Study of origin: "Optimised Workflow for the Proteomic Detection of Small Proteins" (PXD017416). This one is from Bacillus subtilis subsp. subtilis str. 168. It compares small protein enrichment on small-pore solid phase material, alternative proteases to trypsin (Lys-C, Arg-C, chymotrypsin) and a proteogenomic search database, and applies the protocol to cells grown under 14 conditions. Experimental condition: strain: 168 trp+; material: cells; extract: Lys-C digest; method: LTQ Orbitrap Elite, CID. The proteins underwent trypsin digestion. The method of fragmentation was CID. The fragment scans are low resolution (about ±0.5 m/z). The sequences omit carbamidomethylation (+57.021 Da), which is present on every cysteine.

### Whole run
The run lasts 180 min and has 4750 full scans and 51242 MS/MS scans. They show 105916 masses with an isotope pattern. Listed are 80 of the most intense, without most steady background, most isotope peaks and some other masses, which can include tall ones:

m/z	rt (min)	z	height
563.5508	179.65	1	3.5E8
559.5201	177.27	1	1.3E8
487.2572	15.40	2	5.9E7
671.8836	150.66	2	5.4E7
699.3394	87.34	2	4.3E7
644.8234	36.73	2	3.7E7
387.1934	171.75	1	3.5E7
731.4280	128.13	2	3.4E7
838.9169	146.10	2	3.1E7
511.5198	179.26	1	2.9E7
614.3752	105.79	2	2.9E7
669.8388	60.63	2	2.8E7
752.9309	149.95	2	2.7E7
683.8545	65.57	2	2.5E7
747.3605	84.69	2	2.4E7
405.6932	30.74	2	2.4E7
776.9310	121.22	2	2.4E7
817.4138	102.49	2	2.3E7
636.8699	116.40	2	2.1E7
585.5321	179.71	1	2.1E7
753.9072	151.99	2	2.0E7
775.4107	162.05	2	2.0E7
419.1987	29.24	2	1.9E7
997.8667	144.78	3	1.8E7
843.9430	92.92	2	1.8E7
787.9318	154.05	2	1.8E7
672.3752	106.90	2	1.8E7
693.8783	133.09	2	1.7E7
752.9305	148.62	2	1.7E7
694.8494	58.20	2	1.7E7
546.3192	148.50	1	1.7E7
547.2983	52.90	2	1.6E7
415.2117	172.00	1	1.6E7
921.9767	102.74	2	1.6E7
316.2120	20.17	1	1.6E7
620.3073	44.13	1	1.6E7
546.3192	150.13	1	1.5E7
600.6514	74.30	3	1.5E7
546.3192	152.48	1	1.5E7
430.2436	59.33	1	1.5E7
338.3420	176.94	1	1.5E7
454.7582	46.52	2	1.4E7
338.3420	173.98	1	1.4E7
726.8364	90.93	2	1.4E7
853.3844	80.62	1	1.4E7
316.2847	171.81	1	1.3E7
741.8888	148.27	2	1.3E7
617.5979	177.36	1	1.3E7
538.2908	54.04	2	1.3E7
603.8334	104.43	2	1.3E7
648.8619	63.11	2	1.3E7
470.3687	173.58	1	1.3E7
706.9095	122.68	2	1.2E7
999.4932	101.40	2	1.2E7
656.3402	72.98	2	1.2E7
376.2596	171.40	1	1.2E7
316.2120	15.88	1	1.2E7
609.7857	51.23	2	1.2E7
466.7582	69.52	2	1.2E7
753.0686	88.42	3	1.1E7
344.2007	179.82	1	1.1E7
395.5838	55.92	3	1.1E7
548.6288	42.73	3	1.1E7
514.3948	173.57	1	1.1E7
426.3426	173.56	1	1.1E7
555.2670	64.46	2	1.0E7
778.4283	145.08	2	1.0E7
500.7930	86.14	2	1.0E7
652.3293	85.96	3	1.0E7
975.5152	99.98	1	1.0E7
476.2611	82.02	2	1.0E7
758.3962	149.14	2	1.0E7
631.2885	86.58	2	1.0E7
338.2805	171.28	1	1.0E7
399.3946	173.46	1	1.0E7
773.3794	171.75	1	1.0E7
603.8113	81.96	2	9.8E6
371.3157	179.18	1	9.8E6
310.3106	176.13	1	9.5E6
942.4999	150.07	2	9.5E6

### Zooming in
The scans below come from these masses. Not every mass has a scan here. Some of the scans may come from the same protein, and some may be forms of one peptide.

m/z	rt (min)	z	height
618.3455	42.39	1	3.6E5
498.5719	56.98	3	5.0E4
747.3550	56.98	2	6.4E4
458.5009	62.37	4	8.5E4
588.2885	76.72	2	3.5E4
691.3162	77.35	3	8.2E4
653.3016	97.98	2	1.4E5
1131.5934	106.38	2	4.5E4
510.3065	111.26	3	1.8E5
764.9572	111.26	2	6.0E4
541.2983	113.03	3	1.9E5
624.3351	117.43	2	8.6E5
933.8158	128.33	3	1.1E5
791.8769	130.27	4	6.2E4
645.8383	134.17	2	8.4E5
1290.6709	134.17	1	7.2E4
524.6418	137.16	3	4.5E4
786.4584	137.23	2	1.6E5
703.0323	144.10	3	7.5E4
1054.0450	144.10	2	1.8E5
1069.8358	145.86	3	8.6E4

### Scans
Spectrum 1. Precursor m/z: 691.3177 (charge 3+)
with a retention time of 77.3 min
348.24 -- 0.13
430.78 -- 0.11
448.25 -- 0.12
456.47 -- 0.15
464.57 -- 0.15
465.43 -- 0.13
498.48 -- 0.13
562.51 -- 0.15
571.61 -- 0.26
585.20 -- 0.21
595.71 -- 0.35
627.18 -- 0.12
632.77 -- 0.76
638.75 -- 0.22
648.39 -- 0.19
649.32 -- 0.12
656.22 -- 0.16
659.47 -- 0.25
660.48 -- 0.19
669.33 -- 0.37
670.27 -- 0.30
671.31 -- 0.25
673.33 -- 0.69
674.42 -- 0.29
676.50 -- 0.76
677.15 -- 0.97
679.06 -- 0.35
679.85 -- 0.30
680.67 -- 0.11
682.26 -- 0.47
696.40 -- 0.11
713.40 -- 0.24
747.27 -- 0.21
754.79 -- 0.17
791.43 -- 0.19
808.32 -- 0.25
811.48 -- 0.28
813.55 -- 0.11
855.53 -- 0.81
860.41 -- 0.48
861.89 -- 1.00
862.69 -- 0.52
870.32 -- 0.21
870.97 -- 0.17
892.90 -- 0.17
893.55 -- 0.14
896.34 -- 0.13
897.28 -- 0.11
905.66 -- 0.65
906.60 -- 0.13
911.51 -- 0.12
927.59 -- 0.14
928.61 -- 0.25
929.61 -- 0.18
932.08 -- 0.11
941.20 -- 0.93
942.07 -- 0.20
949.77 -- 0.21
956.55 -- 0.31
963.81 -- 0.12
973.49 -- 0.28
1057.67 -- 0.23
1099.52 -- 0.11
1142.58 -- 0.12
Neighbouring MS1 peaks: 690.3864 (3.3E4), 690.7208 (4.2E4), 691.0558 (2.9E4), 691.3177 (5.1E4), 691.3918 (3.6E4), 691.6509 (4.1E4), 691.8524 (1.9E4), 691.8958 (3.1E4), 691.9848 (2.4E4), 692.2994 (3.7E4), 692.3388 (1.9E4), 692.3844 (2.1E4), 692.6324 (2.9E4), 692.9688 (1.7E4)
Peak assignments: 448.25 y4, 585.20 y5 +H, 713.40 y6 +Q, 860.41 y7 +F, 430.78 y7²⁺, 973.49 y8 +L, 632.77 y10²⁺ +YQ, 747.27 y12²⁺ +ND, 811.48 y13²⁺ +K, 892.90 y14²⁺ +Y, 595.71 y14³⁺, 808.32 b6, 1099.52 b8 +YQ, 870.32 b13²⁺
Candidates:
1. (carb)-DEYKNDYQLFQHDVSK (75%)
2. something unlisted (25%)
Protein: Uncharacterized protein YxjG (yxjG, P42318), if the peptide is right

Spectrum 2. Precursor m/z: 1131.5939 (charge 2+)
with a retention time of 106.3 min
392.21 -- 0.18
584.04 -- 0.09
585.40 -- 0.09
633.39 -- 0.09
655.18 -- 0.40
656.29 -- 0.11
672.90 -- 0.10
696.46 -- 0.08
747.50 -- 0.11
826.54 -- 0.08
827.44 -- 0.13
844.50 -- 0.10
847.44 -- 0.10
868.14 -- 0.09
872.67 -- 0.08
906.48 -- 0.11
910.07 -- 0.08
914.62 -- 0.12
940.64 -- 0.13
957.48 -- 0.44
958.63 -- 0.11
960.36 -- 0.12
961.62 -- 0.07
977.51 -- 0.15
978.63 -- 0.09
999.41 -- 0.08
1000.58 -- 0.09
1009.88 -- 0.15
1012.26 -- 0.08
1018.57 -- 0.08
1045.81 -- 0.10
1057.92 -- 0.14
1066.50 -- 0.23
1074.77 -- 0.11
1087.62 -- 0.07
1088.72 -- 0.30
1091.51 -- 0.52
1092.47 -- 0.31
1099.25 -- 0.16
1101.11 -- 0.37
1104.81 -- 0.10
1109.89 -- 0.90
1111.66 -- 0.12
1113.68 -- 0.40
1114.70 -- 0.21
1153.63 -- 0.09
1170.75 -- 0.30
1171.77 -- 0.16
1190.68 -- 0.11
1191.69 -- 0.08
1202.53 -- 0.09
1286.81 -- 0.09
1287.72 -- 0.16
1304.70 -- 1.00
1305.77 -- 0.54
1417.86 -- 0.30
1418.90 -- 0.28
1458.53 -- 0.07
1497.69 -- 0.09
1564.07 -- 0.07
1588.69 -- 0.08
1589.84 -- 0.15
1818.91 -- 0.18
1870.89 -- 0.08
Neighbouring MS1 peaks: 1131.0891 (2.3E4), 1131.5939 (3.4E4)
Peak assignments: no ion series assigned
Candidates: not identified

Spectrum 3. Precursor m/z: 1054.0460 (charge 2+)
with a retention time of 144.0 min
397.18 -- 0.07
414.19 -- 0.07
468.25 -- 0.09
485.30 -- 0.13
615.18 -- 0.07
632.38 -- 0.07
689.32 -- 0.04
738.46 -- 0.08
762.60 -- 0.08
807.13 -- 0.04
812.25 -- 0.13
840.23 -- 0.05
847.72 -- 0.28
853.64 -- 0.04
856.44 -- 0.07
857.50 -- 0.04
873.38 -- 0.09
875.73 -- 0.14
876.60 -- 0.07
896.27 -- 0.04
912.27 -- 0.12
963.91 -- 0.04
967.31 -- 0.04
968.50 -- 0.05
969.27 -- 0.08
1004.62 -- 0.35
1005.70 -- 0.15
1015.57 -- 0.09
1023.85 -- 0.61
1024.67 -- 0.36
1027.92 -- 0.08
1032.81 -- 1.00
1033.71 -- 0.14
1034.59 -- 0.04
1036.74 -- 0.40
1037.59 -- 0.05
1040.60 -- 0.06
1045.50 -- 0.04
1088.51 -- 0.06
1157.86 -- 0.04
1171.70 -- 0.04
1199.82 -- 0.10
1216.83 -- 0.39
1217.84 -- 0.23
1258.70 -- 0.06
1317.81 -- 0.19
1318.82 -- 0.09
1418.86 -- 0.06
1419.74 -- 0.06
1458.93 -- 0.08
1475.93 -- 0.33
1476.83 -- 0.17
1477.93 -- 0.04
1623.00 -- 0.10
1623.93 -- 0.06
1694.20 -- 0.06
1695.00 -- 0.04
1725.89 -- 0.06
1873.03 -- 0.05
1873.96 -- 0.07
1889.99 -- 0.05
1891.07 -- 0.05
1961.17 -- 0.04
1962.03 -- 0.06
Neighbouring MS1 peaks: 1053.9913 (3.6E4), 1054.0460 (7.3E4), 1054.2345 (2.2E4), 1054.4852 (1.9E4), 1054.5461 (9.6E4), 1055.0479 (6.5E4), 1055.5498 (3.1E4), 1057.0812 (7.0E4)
Peak assignments: 762.60 y6, 875.73 y7 +L, 1004.62 y8 +E, 1216.83 y10 +PD, 1317.81 y11 +T, 1418.86 y12 +T, 1475.93 y13 +G, 738.46 y13²⁺, 1623.00 y14 +F, 812.25 y14²⁺, 847.72 y15²⁺ +A, 912.27 y16²⁺ +E, 414.19 b3 +(carb)-QIE, 485.30 b4 +A, 632.38 b5 +F, 689.32 b6 +G, 1889.99 b16, 1961.17 b17 +A, 1199.82 y10-NH3, 1458.93 y13-NH3, 397.18 b3-NH3, 468.25 b4-NH3, 873.38 b8-H2O, 1725.89 b15-NH3, 1873.03 b16-NH3, 876.60 y7 isotope, 1005.70 y8 isotope, 1217.84 y10 isotope, 1318.82 y11 isotope, 1419.74 y12 isotope, 1476.83 y13 isotope, 1623.93 y14 isotope, 1873.96 b16-NH3 isotope, 1891.07 b16 isotope, 1962.03 b17 isotope
Candidates:
1. (carb)-QIEAFGTTPDELRQLFAK (85%)
2. something unlisted (15%)
Protein: Uncharacterized protein YxjG (yxjG, P42318)

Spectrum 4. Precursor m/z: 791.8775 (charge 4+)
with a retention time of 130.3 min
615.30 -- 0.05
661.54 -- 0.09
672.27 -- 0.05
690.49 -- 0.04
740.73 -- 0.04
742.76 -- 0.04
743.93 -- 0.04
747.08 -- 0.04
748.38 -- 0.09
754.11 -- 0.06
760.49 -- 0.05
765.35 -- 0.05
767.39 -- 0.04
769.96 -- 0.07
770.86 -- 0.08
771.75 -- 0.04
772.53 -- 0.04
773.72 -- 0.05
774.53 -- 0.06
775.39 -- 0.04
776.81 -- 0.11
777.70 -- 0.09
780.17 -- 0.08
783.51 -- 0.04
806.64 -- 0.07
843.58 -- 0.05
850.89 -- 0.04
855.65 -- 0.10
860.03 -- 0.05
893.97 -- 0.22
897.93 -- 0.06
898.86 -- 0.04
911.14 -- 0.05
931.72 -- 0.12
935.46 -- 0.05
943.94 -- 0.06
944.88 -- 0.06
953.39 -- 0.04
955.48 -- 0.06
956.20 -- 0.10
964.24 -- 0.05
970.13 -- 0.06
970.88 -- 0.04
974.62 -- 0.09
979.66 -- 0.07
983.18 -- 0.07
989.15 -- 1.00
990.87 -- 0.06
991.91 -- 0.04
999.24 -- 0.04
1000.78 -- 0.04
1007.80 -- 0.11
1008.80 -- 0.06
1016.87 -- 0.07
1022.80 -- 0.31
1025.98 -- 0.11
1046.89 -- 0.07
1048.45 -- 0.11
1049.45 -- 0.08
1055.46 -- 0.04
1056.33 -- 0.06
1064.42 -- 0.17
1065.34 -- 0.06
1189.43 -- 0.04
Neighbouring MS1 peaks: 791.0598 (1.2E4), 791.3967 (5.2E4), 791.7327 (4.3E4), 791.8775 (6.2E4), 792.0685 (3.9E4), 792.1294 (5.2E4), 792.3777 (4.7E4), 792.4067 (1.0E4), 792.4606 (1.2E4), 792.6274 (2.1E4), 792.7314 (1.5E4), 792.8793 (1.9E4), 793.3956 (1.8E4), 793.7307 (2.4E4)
Peak assignments: 855.65 y23³⁺, 893.97 y24³⁺ +D, 931.72 y25³⁺ +I, 1022.80 y28³⁺ +TGD, 748.38 b7, 974.62 b27³⁺, 989.15 y27³⁺ or y18-H2O²⁺
Candidates:
1. VTGDIDFSTHPMLEDYSFLHSIAGDATPK (98%)
Protein: Uncharacterized protein YxjG (yxjG, P42318)

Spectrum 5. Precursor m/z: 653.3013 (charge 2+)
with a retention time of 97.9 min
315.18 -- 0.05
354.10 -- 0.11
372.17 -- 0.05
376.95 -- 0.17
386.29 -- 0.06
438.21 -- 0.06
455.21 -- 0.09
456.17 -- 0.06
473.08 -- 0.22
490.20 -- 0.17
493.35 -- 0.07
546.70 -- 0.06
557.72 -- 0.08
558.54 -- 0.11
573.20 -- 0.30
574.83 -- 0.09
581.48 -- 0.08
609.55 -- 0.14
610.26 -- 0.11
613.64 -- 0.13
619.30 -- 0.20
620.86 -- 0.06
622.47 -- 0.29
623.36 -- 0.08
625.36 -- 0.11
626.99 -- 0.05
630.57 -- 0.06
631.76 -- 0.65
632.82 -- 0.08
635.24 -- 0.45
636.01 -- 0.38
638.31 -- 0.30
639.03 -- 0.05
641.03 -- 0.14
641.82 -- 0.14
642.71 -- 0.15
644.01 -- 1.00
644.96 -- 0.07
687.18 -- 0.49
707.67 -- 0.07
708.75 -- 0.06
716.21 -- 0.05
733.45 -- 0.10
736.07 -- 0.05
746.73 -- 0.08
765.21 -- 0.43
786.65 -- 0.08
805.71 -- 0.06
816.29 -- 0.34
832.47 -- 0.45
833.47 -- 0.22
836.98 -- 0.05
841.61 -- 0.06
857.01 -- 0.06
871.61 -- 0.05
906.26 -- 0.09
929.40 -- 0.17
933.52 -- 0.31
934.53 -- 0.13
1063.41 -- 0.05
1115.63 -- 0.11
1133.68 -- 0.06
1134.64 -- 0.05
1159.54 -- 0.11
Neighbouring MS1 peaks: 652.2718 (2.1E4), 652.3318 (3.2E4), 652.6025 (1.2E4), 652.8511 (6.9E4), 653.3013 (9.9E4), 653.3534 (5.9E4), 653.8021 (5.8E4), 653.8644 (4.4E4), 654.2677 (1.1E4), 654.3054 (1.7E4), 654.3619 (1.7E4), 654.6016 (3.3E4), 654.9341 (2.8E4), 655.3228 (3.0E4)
Peak assignments: 573.20 y5, 687.18 y6 +N, 816.29 y7 +E, 929.40 y8 +L, 376.95 b3 +(carb)-FGE, 490.20 b4 +L, 619.30 b5 +E, 1159.54 b10, 716.21 b6-NH3, 644.01 p-H2O²⁺
Candidates:
1. (carb)-FGELENPDDVK (85%)
2. something unlisted (15%)
Protein: Uncharacterized protein YxjG (yxjG, P42318)

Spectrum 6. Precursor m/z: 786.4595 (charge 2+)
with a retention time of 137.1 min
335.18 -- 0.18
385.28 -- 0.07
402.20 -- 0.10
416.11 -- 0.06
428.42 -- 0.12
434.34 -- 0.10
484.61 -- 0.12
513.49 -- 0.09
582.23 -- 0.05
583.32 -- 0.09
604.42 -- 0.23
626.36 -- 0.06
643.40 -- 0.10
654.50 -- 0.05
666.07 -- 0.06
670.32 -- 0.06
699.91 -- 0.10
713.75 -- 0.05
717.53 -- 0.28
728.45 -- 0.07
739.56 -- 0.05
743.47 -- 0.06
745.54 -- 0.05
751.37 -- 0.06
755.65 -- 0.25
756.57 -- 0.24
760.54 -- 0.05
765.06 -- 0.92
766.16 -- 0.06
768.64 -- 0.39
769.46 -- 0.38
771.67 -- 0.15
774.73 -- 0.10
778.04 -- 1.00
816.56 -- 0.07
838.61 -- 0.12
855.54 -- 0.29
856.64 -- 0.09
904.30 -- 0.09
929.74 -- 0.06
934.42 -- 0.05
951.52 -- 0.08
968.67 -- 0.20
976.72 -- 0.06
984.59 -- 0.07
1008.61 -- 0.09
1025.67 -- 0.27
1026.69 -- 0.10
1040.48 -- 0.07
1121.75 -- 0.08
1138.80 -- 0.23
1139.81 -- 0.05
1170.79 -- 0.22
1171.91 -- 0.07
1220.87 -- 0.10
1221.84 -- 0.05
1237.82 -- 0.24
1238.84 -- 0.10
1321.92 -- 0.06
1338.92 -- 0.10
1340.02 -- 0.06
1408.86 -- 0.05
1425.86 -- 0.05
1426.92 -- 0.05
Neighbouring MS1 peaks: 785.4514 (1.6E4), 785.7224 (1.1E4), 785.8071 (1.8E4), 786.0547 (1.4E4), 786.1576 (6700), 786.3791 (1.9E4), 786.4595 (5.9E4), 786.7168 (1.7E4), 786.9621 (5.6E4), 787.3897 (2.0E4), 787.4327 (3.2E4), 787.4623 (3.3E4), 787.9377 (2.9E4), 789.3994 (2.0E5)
Peak assignments: 335.18 y3 +TSK, 434.34 y4 +V, 604.42 y6 +GL, 717.53 y7 +L, 816.56 y8 +V, 929.74 y9 +L, 1170.79 y11 +LQ, 402.20 b3 +(carb)-RSD, 643.40 b5 +LQ, 855.54 b7 +LV, 428.42 b7²⁺, 968.67 b8 +L, 1025.67 b9 +G, 513.49 b9²⁺, 1138.80 b10 +L, 1237.82 b11 +V, 1338.92 b12 +T, 1425.86 b13 +S, 385.28 b3-NH3, 626.36 b5-NH3, 739.56 b6-NH3, 838.61 b7-NH3, 951.52 b8-NH3, 1008.61 b9-NH3, 1121.75 b10-NH3, 1220.87 b11-NH3, 1321.92 b12-NH3, 1408.86 b13-NH3, 728.45 a6, 856.64 b7 isotope, 1026.69 b9 isotope, 1139.81 b10 isotope, 1171.91 y11 isotope, 1221.84 b11-NH3 isotope, 1238.84 b11 isotope, 1340.02 b12 isotope, 1426.92 b13 isotope
Candidates:
1. (carb)-RSDLQLVLGLVTSK (80%)
2. something unlisted (20%)
Protein: Uncharacterized protein YxjG (yxjG, P42318), if the peptide is right

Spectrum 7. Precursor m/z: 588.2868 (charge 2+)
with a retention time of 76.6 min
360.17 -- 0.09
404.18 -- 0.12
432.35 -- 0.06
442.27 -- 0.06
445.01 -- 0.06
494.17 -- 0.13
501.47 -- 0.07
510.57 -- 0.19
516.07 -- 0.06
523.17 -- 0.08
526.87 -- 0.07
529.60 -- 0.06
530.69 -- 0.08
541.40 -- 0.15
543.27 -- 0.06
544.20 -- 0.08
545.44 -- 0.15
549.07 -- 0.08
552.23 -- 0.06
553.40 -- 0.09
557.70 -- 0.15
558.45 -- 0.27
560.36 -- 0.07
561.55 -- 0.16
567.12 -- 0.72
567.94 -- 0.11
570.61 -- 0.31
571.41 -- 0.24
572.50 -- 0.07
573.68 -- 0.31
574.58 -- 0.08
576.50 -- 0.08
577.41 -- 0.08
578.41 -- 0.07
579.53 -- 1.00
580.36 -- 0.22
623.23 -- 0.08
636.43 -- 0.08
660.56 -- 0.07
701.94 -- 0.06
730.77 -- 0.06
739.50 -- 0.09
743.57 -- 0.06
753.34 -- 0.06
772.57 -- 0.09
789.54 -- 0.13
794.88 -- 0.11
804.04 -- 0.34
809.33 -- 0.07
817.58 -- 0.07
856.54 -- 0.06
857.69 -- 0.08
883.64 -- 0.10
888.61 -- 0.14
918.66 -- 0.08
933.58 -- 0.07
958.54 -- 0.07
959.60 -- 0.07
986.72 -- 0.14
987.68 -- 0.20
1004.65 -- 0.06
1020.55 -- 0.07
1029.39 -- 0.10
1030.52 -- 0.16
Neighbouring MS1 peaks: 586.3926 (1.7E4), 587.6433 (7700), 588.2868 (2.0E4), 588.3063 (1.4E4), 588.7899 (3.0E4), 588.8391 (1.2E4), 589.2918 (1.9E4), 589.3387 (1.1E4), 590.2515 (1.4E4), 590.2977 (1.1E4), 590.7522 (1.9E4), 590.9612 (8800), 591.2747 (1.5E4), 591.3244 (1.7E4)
Peak assignments: 404.18 y3 +WAK, 660.56 y5 +QQ, 789.54 y6 +E, 918.66 y7 +E, 510.57 y8²⁺ +T, 958.54 b7, 1029.39 b8 +A, 579.53 p-H2O²⁺
Candidates:
1. (carb)-LTEEQQWAK (65%)
2. something unlisted (35%)
Protein: Uncharacterized protein YxjG (yxjG, P42318) (or a close relative), if the peptide is right

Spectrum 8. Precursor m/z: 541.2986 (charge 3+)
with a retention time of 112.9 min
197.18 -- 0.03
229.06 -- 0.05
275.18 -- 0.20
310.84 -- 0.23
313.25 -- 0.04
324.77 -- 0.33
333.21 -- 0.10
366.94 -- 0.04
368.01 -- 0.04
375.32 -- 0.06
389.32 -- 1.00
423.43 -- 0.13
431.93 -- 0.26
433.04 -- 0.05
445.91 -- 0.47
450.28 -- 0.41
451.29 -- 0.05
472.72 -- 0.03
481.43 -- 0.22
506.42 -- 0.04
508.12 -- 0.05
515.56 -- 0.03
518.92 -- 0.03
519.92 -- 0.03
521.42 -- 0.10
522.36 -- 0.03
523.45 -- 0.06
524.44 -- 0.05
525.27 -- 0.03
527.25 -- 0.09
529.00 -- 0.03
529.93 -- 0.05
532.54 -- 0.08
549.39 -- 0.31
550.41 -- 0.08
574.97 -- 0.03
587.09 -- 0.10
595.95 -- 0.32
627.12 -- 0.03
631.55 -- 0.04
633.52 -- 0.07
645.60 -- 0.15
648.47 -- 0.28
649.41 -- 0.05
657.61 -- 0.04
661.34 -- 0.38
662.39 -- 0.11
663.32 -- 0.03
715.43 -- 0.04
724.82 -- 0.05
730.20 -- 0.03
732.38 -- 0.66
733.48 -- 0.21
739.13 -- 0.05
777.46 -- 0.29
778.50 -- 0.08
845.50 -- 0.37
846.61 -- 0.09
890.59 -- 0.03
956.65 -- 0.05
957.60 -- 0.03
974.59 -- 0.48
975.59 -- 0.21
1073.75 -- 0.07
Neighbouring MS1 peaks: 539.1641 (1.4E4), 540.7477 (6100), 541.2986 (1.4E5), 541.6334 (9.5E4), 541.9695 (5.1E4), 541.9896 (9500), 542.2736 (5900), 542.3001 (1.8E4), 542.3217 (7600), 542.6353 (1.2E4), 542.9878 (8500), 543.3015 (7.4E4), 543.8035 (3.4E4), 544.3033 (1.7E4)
Peak assignments: 333.21 y2 +WK, 661.34 y5 +NDV, 732.38 y6 +A, 366.94 y6²⁺, 845.50 y7 +I, 423.43 y7²⁺, 974.59 y8 +E, 313.25 b2 +(carb)-LR, 450.28 b3 +H, 549.39 b4 +V, 275.18 b4²⁺, 648.47 b5 +V, 324.77 b5²⁺, 777.46 b6 +E, 389.32 b6²⁺, 890.59 b7 +I, 445.91 b7²⁺, 481.43 b8²⁺ +A, 595.95 b10²⁺ +ND, 645.60 b11²⁺ +V, 521.42 a4, 587.09 y10²⁺ or b10-H2O²⁺, 451.29 b3 isotope, 550.41 b4 isotope, 649.41 b5 isotope, 662.39 y5 isotope, 778.50 b6 isotope, 846.61 y7 isotope, 975.59 y8 isotope
Candidates:
1. (carb)-LRHVVEIANDVWK (85%)
2. something unlisted (15%)
Protein: Uncharacterized protein YxjG (yxjG, P42318)

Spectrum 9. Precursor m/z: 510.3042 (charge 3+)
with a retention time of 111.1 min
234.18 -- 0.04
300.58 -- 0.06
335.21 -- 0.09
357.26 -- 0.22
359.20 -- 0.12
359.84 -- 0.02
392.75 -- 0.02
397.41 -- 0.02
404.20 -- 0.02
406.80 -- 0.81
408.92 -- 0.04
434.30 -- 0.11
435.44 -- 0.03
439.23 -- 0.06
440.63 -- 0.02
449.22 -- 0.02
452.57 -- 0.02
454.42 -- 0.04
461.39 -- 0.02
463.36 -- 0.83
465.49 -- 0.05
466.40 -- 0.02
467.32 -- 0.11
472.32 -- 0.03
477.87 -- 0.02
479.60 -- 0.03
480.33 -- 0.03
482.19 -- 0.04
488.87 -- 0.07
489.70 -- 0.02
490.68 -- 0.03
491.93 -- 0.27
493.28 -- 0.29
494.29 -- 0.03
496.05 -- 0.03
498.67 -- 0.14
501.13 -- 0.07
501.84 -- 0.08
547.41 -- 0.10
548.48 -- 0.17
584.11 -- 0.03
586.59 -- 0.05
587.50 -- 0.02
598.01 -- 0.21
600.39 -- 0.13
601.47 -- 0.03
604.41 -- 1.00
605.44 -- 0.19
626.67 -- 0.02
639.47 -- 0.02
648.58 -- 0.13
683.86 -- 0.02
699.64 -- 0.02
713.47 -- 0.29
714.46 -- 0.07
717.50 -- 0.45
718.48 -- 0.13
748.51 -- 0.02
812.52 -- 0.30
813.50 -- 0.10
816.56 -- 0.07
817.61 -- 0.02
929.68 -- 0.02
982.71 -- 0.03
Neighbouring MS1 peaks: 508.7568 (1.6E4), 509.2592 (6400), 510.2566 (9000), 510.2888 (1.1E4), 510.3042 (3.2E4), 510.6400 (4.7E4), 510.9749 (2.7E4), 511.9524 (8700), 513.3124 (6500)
Peak assignments: 234.18 y2 +SK, 335.21 y3 +T, 434.30 y4 +V, 547.41 y5 +L, 604.41 y6 +G, 717.50 y7 +L, 816.56 y8 +V, 408.92 y8²⁺, 929.68 y9 +L, 465.49 y9²⁺, 359.20 b3 +RSD, 472.32 b4 +L, 600.39 b5 +Q, 713.47 b6 +L, 357.26 b6²⁺, 812.52 b7 +V, 406.80 b7²⁺, 463.36 b8²⁺ +L, 982.71 b9 +G, 491.93 b9²⁺, 548.48 b10²⁺ +L, 598.01 b11²⁺ +V, 648.58 b12²⁺ +T, 435.44 y4 isotope, 601.47 b5 isotope, 605.44 y6 isotope, 714.46 b6 isotope, 718.48 y7 isotope, 813.50 b7 isotope, 817.61 y8 isotope
Candidates:
1. RSDLQLVLGLVTSK (90%)
Protein: Uncharacterized protein YxjG (yxjG, P42318)

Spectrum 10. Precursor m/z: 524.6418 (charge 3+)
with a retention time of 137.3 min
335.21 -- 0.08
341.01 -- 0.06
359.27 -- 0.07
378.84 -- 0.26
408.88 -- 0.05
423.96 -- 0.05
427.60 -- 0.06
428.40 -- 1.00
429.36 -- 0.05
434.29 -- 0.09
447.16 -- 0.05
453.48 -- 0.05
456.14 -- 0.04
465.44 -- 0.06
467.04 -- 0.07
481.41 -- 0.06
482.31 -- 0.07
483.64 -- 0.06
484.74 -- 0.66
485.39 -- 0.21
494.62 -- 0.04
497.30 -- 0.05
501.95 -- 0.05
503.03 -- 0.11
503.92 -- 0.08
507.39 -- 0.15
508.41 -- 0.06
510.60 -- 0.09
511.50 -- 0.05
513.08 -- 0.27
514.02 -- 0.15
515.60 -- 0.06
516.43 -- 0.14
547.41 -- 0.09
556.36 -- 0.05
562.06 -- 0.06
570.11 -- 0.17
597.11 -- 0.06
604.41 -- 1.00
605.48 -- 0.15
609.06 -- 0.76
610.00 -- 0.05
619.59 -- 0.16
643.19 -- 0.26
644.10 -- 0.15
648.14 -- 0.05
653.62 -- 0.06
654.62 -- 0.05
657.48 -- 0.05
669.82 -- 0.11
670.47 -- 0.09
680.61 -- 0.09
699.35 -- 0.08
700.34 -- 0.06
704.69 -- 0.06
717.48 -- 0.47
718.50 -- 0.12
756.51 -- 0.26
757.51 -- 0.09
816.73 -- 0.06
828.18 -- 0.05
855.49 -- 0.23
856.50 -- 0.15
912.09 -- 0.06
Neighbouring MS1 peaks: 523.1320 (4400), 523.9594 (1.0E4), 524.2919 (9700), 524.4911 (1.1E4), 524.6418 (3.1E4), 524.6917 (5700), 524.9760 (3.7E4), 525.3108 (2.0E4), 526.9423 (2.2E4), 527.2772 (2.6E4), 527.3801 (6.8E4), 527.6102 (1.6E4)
Compared with scan 9, the neutral mass is about 43.01 Da heavier. Shared peaks include scan 9's y3, y4, y5, y6, y7, y8²⁺ and y9²⁺. Moved by the same mass, divided by the ion's charge: scan 9's b6 to 756.51, b6²⁺ to 378.84, b7 to 855.49, b7²⁺ to 428.40, b8²⁺ to 484.74.
Peak assignments: 335.21 y3 +TSK, 434.29 y4 +V, 547.41 y5 +L, 604.41 y6 +G, 717.48 y7 +L, 359.27 y7²⁺, 408.88 y8²⁺ +V, 465.44 y9²⁺ +L, 756.51 b6, 378.84 b6²⁺, 855.49 b7 +V, 428.40 b7²⁺, 484.74 b8²⁺ +L, 570.11 b10²⁺ +GL, 619.59 b11²⁺ +V, 669.82 b12²⁺ +T, 497.30 b4-H2O, 605.48 y6 isotope, 718.50 y7 isotope, 757.51 b6 isotope, 856.50 b7 isotope
Candidates:
1. (carb)-RSDLQLVLGLVTSK (75%)
2. something unlisted (25%)
Protein: Uncharacterized protein YxjG (yxjG, P42318), if the peptide is right

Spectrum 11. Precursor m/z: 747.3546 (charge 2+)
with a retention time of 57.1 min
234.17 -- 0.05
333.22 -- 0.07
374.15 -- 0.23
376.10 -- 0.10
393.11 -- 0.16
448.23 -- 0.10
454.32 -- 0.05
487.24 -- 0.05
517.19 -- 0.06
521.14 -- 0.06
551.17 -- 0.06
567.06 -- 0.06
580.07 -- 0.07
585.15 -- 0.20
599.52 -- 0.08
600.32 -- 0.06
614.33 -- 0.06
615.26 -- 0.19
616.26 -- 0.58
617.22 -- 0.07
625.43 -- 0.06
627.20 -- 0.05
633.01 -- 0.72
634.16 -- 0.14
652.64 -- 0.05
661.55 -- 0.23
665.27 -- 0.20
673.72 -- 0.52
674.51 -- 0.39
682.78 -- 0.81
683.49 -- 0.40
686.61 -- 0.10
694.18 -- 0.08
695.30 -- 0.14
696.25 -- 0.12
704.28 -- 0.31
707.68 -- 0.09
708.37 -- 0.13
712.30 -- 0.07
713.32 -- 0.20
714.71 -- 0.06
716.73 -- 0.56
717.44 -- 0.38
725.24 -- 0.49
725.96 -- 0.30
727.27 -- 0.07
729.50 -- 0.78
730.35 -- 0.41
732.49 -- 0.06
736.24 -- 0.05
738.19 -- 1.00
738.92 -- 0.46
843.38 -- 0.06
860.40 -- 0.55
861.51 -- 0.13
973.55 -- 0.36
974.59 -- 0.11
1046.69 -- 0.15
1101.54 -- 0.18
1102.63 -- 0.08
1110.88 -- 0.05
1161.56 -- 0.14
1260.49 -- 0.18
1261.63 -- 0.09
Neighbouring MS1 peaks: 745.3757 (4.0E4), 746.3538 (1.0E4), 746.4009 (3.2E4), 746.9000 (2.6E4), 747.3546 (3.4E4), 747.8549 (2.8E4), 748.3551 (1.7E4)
Peak assignments: 234.17 y2 +SK, 333.22 y3 +V, 448.23 y4 +D, 585.15 y5 +H, 713.32 y6 +Q, 860.40 y7 +F, 973.55 y8 +L, 487.24 y8²⁺, 1101.54 y9 +Q, 551.17 y9²⁺, 633.01 y10²⁺ +Y, 393.11 b3 +NDY, 521.14 b4 +Q, 1161.56 b9, 1260.49 b10 +V, 695.30 y6-H2O, 843.38 y7-NH3, 376.10 b3-NH3, 616.26 b5-H2O, 738.19 p-H2O²⁺, 861.51 y7 isotope, 974.59 y8 isotope, 1102.63 y9 isotope, 1261.63 b10 isotope
Candidates:
1. NDYQLFQHDVSK (99%)
Protein: Uncharacterized protein YxjG (yxjG, P42318)

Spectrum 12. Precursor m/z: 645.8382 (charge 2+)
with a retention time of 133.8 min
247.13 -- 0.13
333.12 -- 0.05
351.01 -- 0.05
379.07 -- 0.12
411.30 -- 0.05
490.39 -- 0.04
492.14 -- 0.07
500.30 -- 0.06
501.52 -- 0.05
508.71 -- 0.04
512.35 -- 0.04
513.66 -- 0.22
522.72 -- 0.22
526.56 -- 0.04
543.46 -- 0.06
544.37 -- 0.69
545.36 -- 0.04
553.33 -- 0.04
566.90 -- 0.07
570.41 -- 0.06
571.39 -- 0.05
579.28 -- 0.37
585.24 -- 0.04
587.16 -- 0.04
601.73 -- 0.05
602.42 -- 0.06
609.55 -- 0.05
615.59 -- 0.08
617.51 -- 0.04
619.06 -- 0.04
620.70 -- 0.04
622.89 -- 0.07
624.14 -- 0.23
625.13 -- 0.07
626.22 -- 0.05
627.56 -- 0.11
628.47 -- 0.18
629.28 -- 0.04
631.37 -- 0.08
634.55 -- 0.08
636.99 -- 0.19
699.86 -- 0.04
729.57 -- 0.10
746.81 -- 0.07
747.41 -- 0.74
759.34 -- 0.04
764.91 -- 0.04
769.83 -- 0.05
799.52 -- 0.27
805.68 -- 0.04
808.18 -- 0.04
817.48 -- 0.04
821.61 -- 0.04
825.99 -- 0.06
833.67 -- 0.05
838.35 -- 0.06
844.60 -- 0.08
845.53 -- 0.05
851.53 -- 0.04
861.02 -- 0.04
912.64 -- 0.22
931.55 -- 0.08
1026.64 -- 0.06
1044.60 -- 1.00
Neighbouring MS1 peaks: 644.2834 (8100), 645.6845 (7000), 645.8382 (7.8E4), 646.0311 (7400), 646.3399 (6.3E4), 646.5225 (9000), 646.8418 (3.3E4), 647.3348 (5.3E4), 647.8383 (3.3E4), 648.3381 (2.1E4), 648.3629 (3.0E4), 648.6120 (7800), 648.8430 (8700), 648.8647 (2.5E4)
Peak assignments: 247.13 y2 +LD, 544.37 y5 +PSI, 799.52 y7 +RV, 912.64 y8 +I, 566.90 y10²⁺ +GY, 379.07 b3 +(carb)-DGY, 747.41 b6 +IRV, 844.60 b7 +P, 931.55 b8 +S, 1044.60 b9 +I, 579.28 b10²⁺ +L, 631.37 b5-NH3, 1026.64 b9-H2O, 636.99 p-H2O²⁺, 545.36 y5 isotope, 845.53 b7 isotope
Candidates:
1. (carb)-DGYIRVPSILD (85%)
2. something unlisted (15%)
Protein: Glutamyl-tRNA(Gln) amidotransferase subunit C (gatC, O06492)

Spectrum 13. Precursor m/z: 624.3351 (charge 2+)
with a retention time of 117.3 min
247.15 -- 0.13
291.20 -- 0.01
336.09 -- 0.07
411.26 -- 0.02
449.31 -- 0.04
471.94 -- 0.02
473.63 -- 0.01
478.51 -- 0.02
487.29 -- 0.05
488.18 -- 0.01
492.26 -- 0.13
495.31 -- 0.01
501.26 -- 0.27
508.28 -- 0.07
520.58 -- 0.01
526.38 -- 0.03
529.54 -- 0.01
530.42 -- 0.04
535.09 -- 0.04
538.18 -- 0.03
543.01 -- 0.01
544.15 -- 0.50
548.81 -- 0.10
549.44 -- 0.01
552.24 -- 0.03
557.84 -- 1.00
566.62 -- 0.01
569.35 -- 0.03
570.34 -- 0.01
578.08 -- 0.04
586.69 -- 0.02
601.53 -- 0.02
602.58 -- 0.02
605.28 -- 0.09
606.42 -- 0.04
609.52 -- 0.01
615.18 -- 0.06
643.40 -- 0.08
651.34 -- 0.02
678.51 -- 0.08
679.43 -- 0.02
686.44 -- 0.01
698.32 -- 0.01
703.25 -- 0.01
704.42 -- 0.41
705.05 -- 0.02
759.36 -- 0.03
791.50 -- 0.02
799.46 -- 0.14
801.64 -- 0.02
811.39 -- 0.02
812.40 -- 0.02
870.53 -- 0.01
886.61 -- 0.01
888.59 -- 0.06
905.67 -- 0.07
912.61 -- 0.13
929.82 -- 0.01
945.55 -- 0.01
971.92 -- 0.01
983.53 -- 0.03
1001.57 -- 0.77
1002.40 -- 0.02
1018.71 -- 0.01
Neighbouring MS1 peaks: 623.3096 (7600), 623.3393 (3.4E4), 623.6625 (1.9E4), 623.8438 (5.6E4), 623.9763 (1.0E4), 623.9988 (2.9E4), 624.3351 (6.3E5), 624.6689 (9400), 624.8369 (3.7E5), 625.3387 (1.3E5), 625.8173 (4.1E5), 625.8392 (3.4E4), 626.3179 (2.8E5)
Against scan 12, this peptide measures about 43.01 Da lighter. Shared peaks include scan 12's y2, y5, y7 and y8. Moved by the same mass: that scan's b3 to 336.09, b6 to 704.42, b8 to 888.59, b9 to 1001.57.
Peak assignments: 247.15 y2 +LD, 544.15 y5 +PSI, 643.40 y6 +V, 799.46 y7 +R, 912.61 y8 +I, 336.09 b3 +DGY, 449.31 b4 +I, 605.28 b5 +R, 704.42 b6 +V, 888.59 b8 +PS, 1001.57 b9 +I, 501.26 b9²⁺, 526.38 y5-H2O, 983.53 b9-H2O, 492.26 b9-H2O²⁺, 548.81 b10-H2O²⁺, 557.84 b10²⁺ or y10-H2O²⁺, 606.42 b5 isotope, 1002.40 b9 isotope
Candidates:
1. DGYIRVPSILD (99%)
Protein: Glutamyl-tRNA(Gln) amidotransferase subunit C (gatC, O06492)

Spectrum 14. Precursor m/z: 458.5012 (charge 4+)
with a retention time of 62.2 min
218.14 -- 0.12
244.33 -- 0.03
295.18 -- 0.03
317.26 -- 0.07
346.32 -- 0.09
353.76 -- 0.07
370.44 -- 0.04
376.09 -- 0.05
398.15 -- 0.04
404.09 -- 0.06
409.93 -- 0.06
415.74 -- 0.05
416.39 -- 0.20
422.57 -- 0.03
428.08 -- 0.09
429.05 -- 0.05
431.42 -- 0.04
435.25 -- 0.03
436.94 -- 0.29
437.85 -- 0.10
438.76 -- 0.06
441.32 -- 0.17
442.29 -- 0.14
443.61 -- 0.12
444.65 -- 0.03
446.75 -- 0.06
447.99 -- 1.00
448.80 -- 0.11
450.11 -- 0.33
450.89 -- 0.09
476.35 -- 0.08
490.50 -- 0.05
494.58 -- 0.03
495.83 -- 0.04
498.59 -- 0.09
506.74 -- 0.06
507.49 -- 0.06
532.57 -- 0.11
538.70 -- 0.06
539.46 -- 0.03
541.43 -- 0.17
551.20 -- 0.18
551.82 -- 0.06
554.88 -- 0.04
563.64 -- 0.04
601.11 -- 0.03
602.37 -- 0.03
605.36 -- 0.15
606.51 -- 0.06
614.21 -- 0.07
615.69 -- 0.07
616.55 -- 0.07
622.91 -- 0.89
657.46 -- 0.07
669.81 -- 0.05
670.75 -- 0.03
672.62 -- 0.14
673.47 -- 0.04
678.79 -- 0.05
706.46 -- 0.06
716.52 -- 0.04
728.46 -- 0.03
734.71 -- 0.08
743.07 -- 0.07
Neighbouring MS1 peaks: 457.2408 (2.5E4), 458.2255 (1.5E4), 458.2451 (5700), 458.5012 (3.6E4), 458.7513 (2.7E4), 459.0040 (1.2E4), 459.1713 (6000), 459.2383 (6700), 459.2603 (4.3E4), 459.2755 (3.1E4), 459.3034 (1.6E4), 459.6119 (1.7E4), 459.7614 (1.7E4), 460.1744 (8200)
Peak assignments: 218.14 y2 +AK, 476.35 y4 +EE, 605.36 y5 +E, 706.46 y6 +T, 551.20 y15³⁺, 436.94 y8-H2O²⁺, 672.62 y12²⁺ or b6, 606.51 y5 isotope
Candidates:
1. (carb)-HVAHLARLAITEEEAK (80%)
2. something unlisted (20%)
Protein: Glutamyl-tRNA(Gln) amidotransferase subunit C (gatC, O06492), if the peptide is right

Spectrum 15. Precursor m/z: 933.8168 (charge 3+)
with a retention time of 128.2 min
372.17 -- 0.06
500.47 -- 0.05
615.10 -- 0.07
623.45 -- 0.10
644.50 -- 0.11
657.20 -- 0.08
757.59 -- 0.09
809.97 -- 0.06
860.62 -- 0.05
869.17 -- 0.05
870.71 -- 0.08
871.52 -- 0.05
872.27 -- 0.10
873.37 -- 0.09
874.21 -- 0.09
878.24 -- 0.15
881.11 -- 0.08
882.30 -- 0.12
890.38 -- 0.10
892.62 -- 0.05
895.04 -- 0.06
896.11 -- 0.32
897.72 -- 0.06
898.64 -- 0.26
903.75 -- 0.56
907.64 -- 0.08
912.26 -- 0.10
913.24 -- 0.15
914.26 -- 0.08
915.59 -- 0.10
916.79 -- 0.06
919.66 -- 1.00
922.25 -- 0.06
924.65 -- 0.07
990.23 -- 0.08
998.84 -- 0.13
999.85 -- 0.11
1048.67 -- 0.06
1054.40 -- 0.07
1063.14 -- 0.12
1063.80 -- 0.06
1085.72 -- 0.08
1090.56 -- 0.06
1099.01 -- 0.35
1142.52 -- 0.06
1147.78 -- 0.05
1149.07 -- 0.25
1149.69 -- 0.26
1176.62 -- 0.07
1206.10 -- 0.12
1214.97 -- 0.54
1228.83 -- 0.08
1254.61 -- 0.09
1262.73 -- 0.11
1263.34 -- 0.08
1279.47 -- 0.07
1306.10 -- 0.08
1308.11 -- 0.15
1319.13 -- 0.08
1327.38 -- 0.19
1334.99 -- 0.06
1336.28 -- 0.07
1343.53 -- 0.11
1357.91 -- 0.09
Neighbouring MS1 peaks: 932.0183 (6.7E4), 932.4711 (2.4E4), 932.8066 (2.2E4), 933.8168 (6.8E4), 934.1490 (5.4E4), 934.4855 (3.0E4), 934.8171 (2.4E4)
Peak assignments: 644.50 y5, 757.59 y6 +I, 870.71 y7 +I, 500.47 y8²⁺ +E, 1228.83 y10 +ND, 615.10 y10²⁺, 1357.91 y11 +E, 878.24 y14²⁺ +RQI, 623.45 y15³⁺ +L, 998.84 y16²⁺ +Q, 1063.14 y17²⁺ +E, 1099.01 y18²⁺ +A, 1149.07 y19²⁺ +T, 1214.97 y20²⁺ +M, 1279.47 y21²⁺ +E, 1308.11 y22²⁺ +G, 872.27 y22³⁺, 1343.53 y23²⁺ +A, 896.11 y23³⁺, 372.17 b4, 1262.73 b22²⁺, 1327.38 b23²⁺ +E, 869.17 y14-H2O²⁺, 657.20 b7-H2O, 871.52 y7 isotope
Candidates:
1. (carb)-AAGEMTAEQLRQIENDEIIRIVEK (85%)
2. something unlisted (15%)
Protein: Uncharacterized protein YxjG (yxjG, P42318)

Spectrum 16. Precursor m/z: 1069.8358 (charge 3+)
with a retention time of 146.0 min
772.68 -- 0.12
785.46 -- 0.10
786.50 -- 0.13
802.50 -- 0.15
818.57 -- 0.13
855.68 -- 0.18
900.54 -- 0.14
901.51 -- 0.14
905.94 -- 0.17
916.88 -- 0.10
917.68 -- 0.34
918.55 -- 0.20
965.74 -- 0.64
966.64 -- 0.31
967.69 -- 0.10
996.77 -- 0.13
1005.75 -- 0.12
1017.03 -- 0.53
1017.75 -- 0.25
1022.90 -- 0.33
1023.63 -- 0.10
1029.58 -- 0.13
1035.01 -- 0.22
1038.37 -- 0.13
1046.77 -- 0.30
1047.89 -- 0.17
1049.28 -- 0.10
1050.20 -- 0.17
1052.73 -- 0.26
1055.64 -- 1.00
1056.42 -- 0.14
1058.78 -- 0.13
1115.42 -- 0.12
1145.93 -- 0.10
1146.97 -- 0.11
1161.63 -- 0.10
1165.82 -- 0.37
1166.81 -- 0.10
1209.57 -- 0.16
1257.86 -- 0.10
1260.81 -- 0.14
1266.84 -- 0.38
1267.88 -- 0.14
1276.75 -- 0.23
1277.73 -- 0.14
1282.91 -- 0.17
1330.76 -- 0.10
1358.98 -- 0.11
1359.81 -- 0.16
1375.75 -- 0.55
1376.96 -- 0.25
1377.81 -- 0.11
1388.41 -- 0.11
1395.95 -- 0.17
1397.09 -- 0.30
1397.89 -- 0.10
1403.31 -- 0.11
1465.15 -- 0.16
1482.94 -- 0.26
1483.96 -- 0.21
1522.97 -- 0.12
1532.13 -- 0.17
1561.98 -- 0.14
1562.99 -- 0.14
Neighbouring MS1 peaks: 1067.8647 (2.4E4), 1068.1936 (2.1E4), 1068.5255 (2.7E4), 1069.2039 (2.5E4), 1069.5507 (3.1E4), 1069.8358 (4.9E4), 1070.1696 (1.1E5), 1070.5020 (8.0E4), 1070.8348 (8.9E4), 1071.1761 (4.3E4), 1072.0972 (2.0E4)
Peak assignments: no ion series assigned
Candidates: no confident match

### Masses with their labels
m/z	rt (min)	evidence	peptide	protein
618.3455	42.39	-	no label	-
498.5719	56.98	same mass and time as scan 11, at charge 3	NDYQLFQHDVSK	yxjG
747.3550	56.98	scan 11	NDYQLFQHDVSK	yxjG
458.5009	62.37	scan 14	(carb)-HVAHLARLAITEEEAK (uncertain)	gatC, if the peptide is right
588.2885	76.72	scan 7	(carb)-LTEEQQWAK (uncertain)	yxjG (or a close relative), if the peptide is right
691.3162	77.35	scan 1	(carb)-DEYKNDYQLFQHDVSK (uncertain)	yxjG, if the peptide is right
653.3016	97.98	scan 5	(carb)-FGELENPDDVK	yxjG
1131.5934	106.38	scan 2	no label	-
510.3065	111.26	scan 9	RSDLQLVLGLVTSK	yxjG
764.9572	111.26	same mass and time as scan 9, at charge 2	RSDLQLVLGLVTSK	yxjG
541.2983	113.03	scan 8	(carb)-LRHVVEIANDVWK	yxjG
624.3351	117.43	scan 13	DGYIRVPSILD	gatC
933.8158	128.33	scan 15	(carb)-AAGEMTAEQLRQIENDEIIRIVEK	yxjG
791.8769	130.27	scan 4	VTGDIDFSTHPMLEDYSFLHSIAGDATPK	yxjG
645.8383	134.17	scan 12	(carb)-DGYIRVPSILD	gatC
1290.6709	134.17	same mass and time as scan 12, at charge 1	(carb)-DGYIRVPSILD	gatC
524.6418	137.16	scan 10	(carb)-RSDLQLVLGLVTSK (uncertain)	yxjG, if the peptide is right
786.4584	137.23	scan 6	(carb)-RSDLQLVLGLVTSK (uncertain)	yxjG, if the peptide is right
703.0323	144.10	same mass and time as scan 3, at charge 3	(carb)-QIEAFGTTPDELRQLFAK	yxjG
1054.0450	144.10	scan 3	(carb)-QIEAFGTTPDELRQLFAK	yxjG
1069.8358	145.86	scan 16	no label	-

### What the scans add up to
- Scans 3, 4, 5, 8, 9, 11 and 15: 7 peptides of Uncharacterized protein YxjG (yxjG, P42318). These scans cover residues 42-65, 118-146, 168-179, 214-231, 301-325 and 366-378 of its 378 residues. Scans 1, 6, 7 and 10 may belong here too.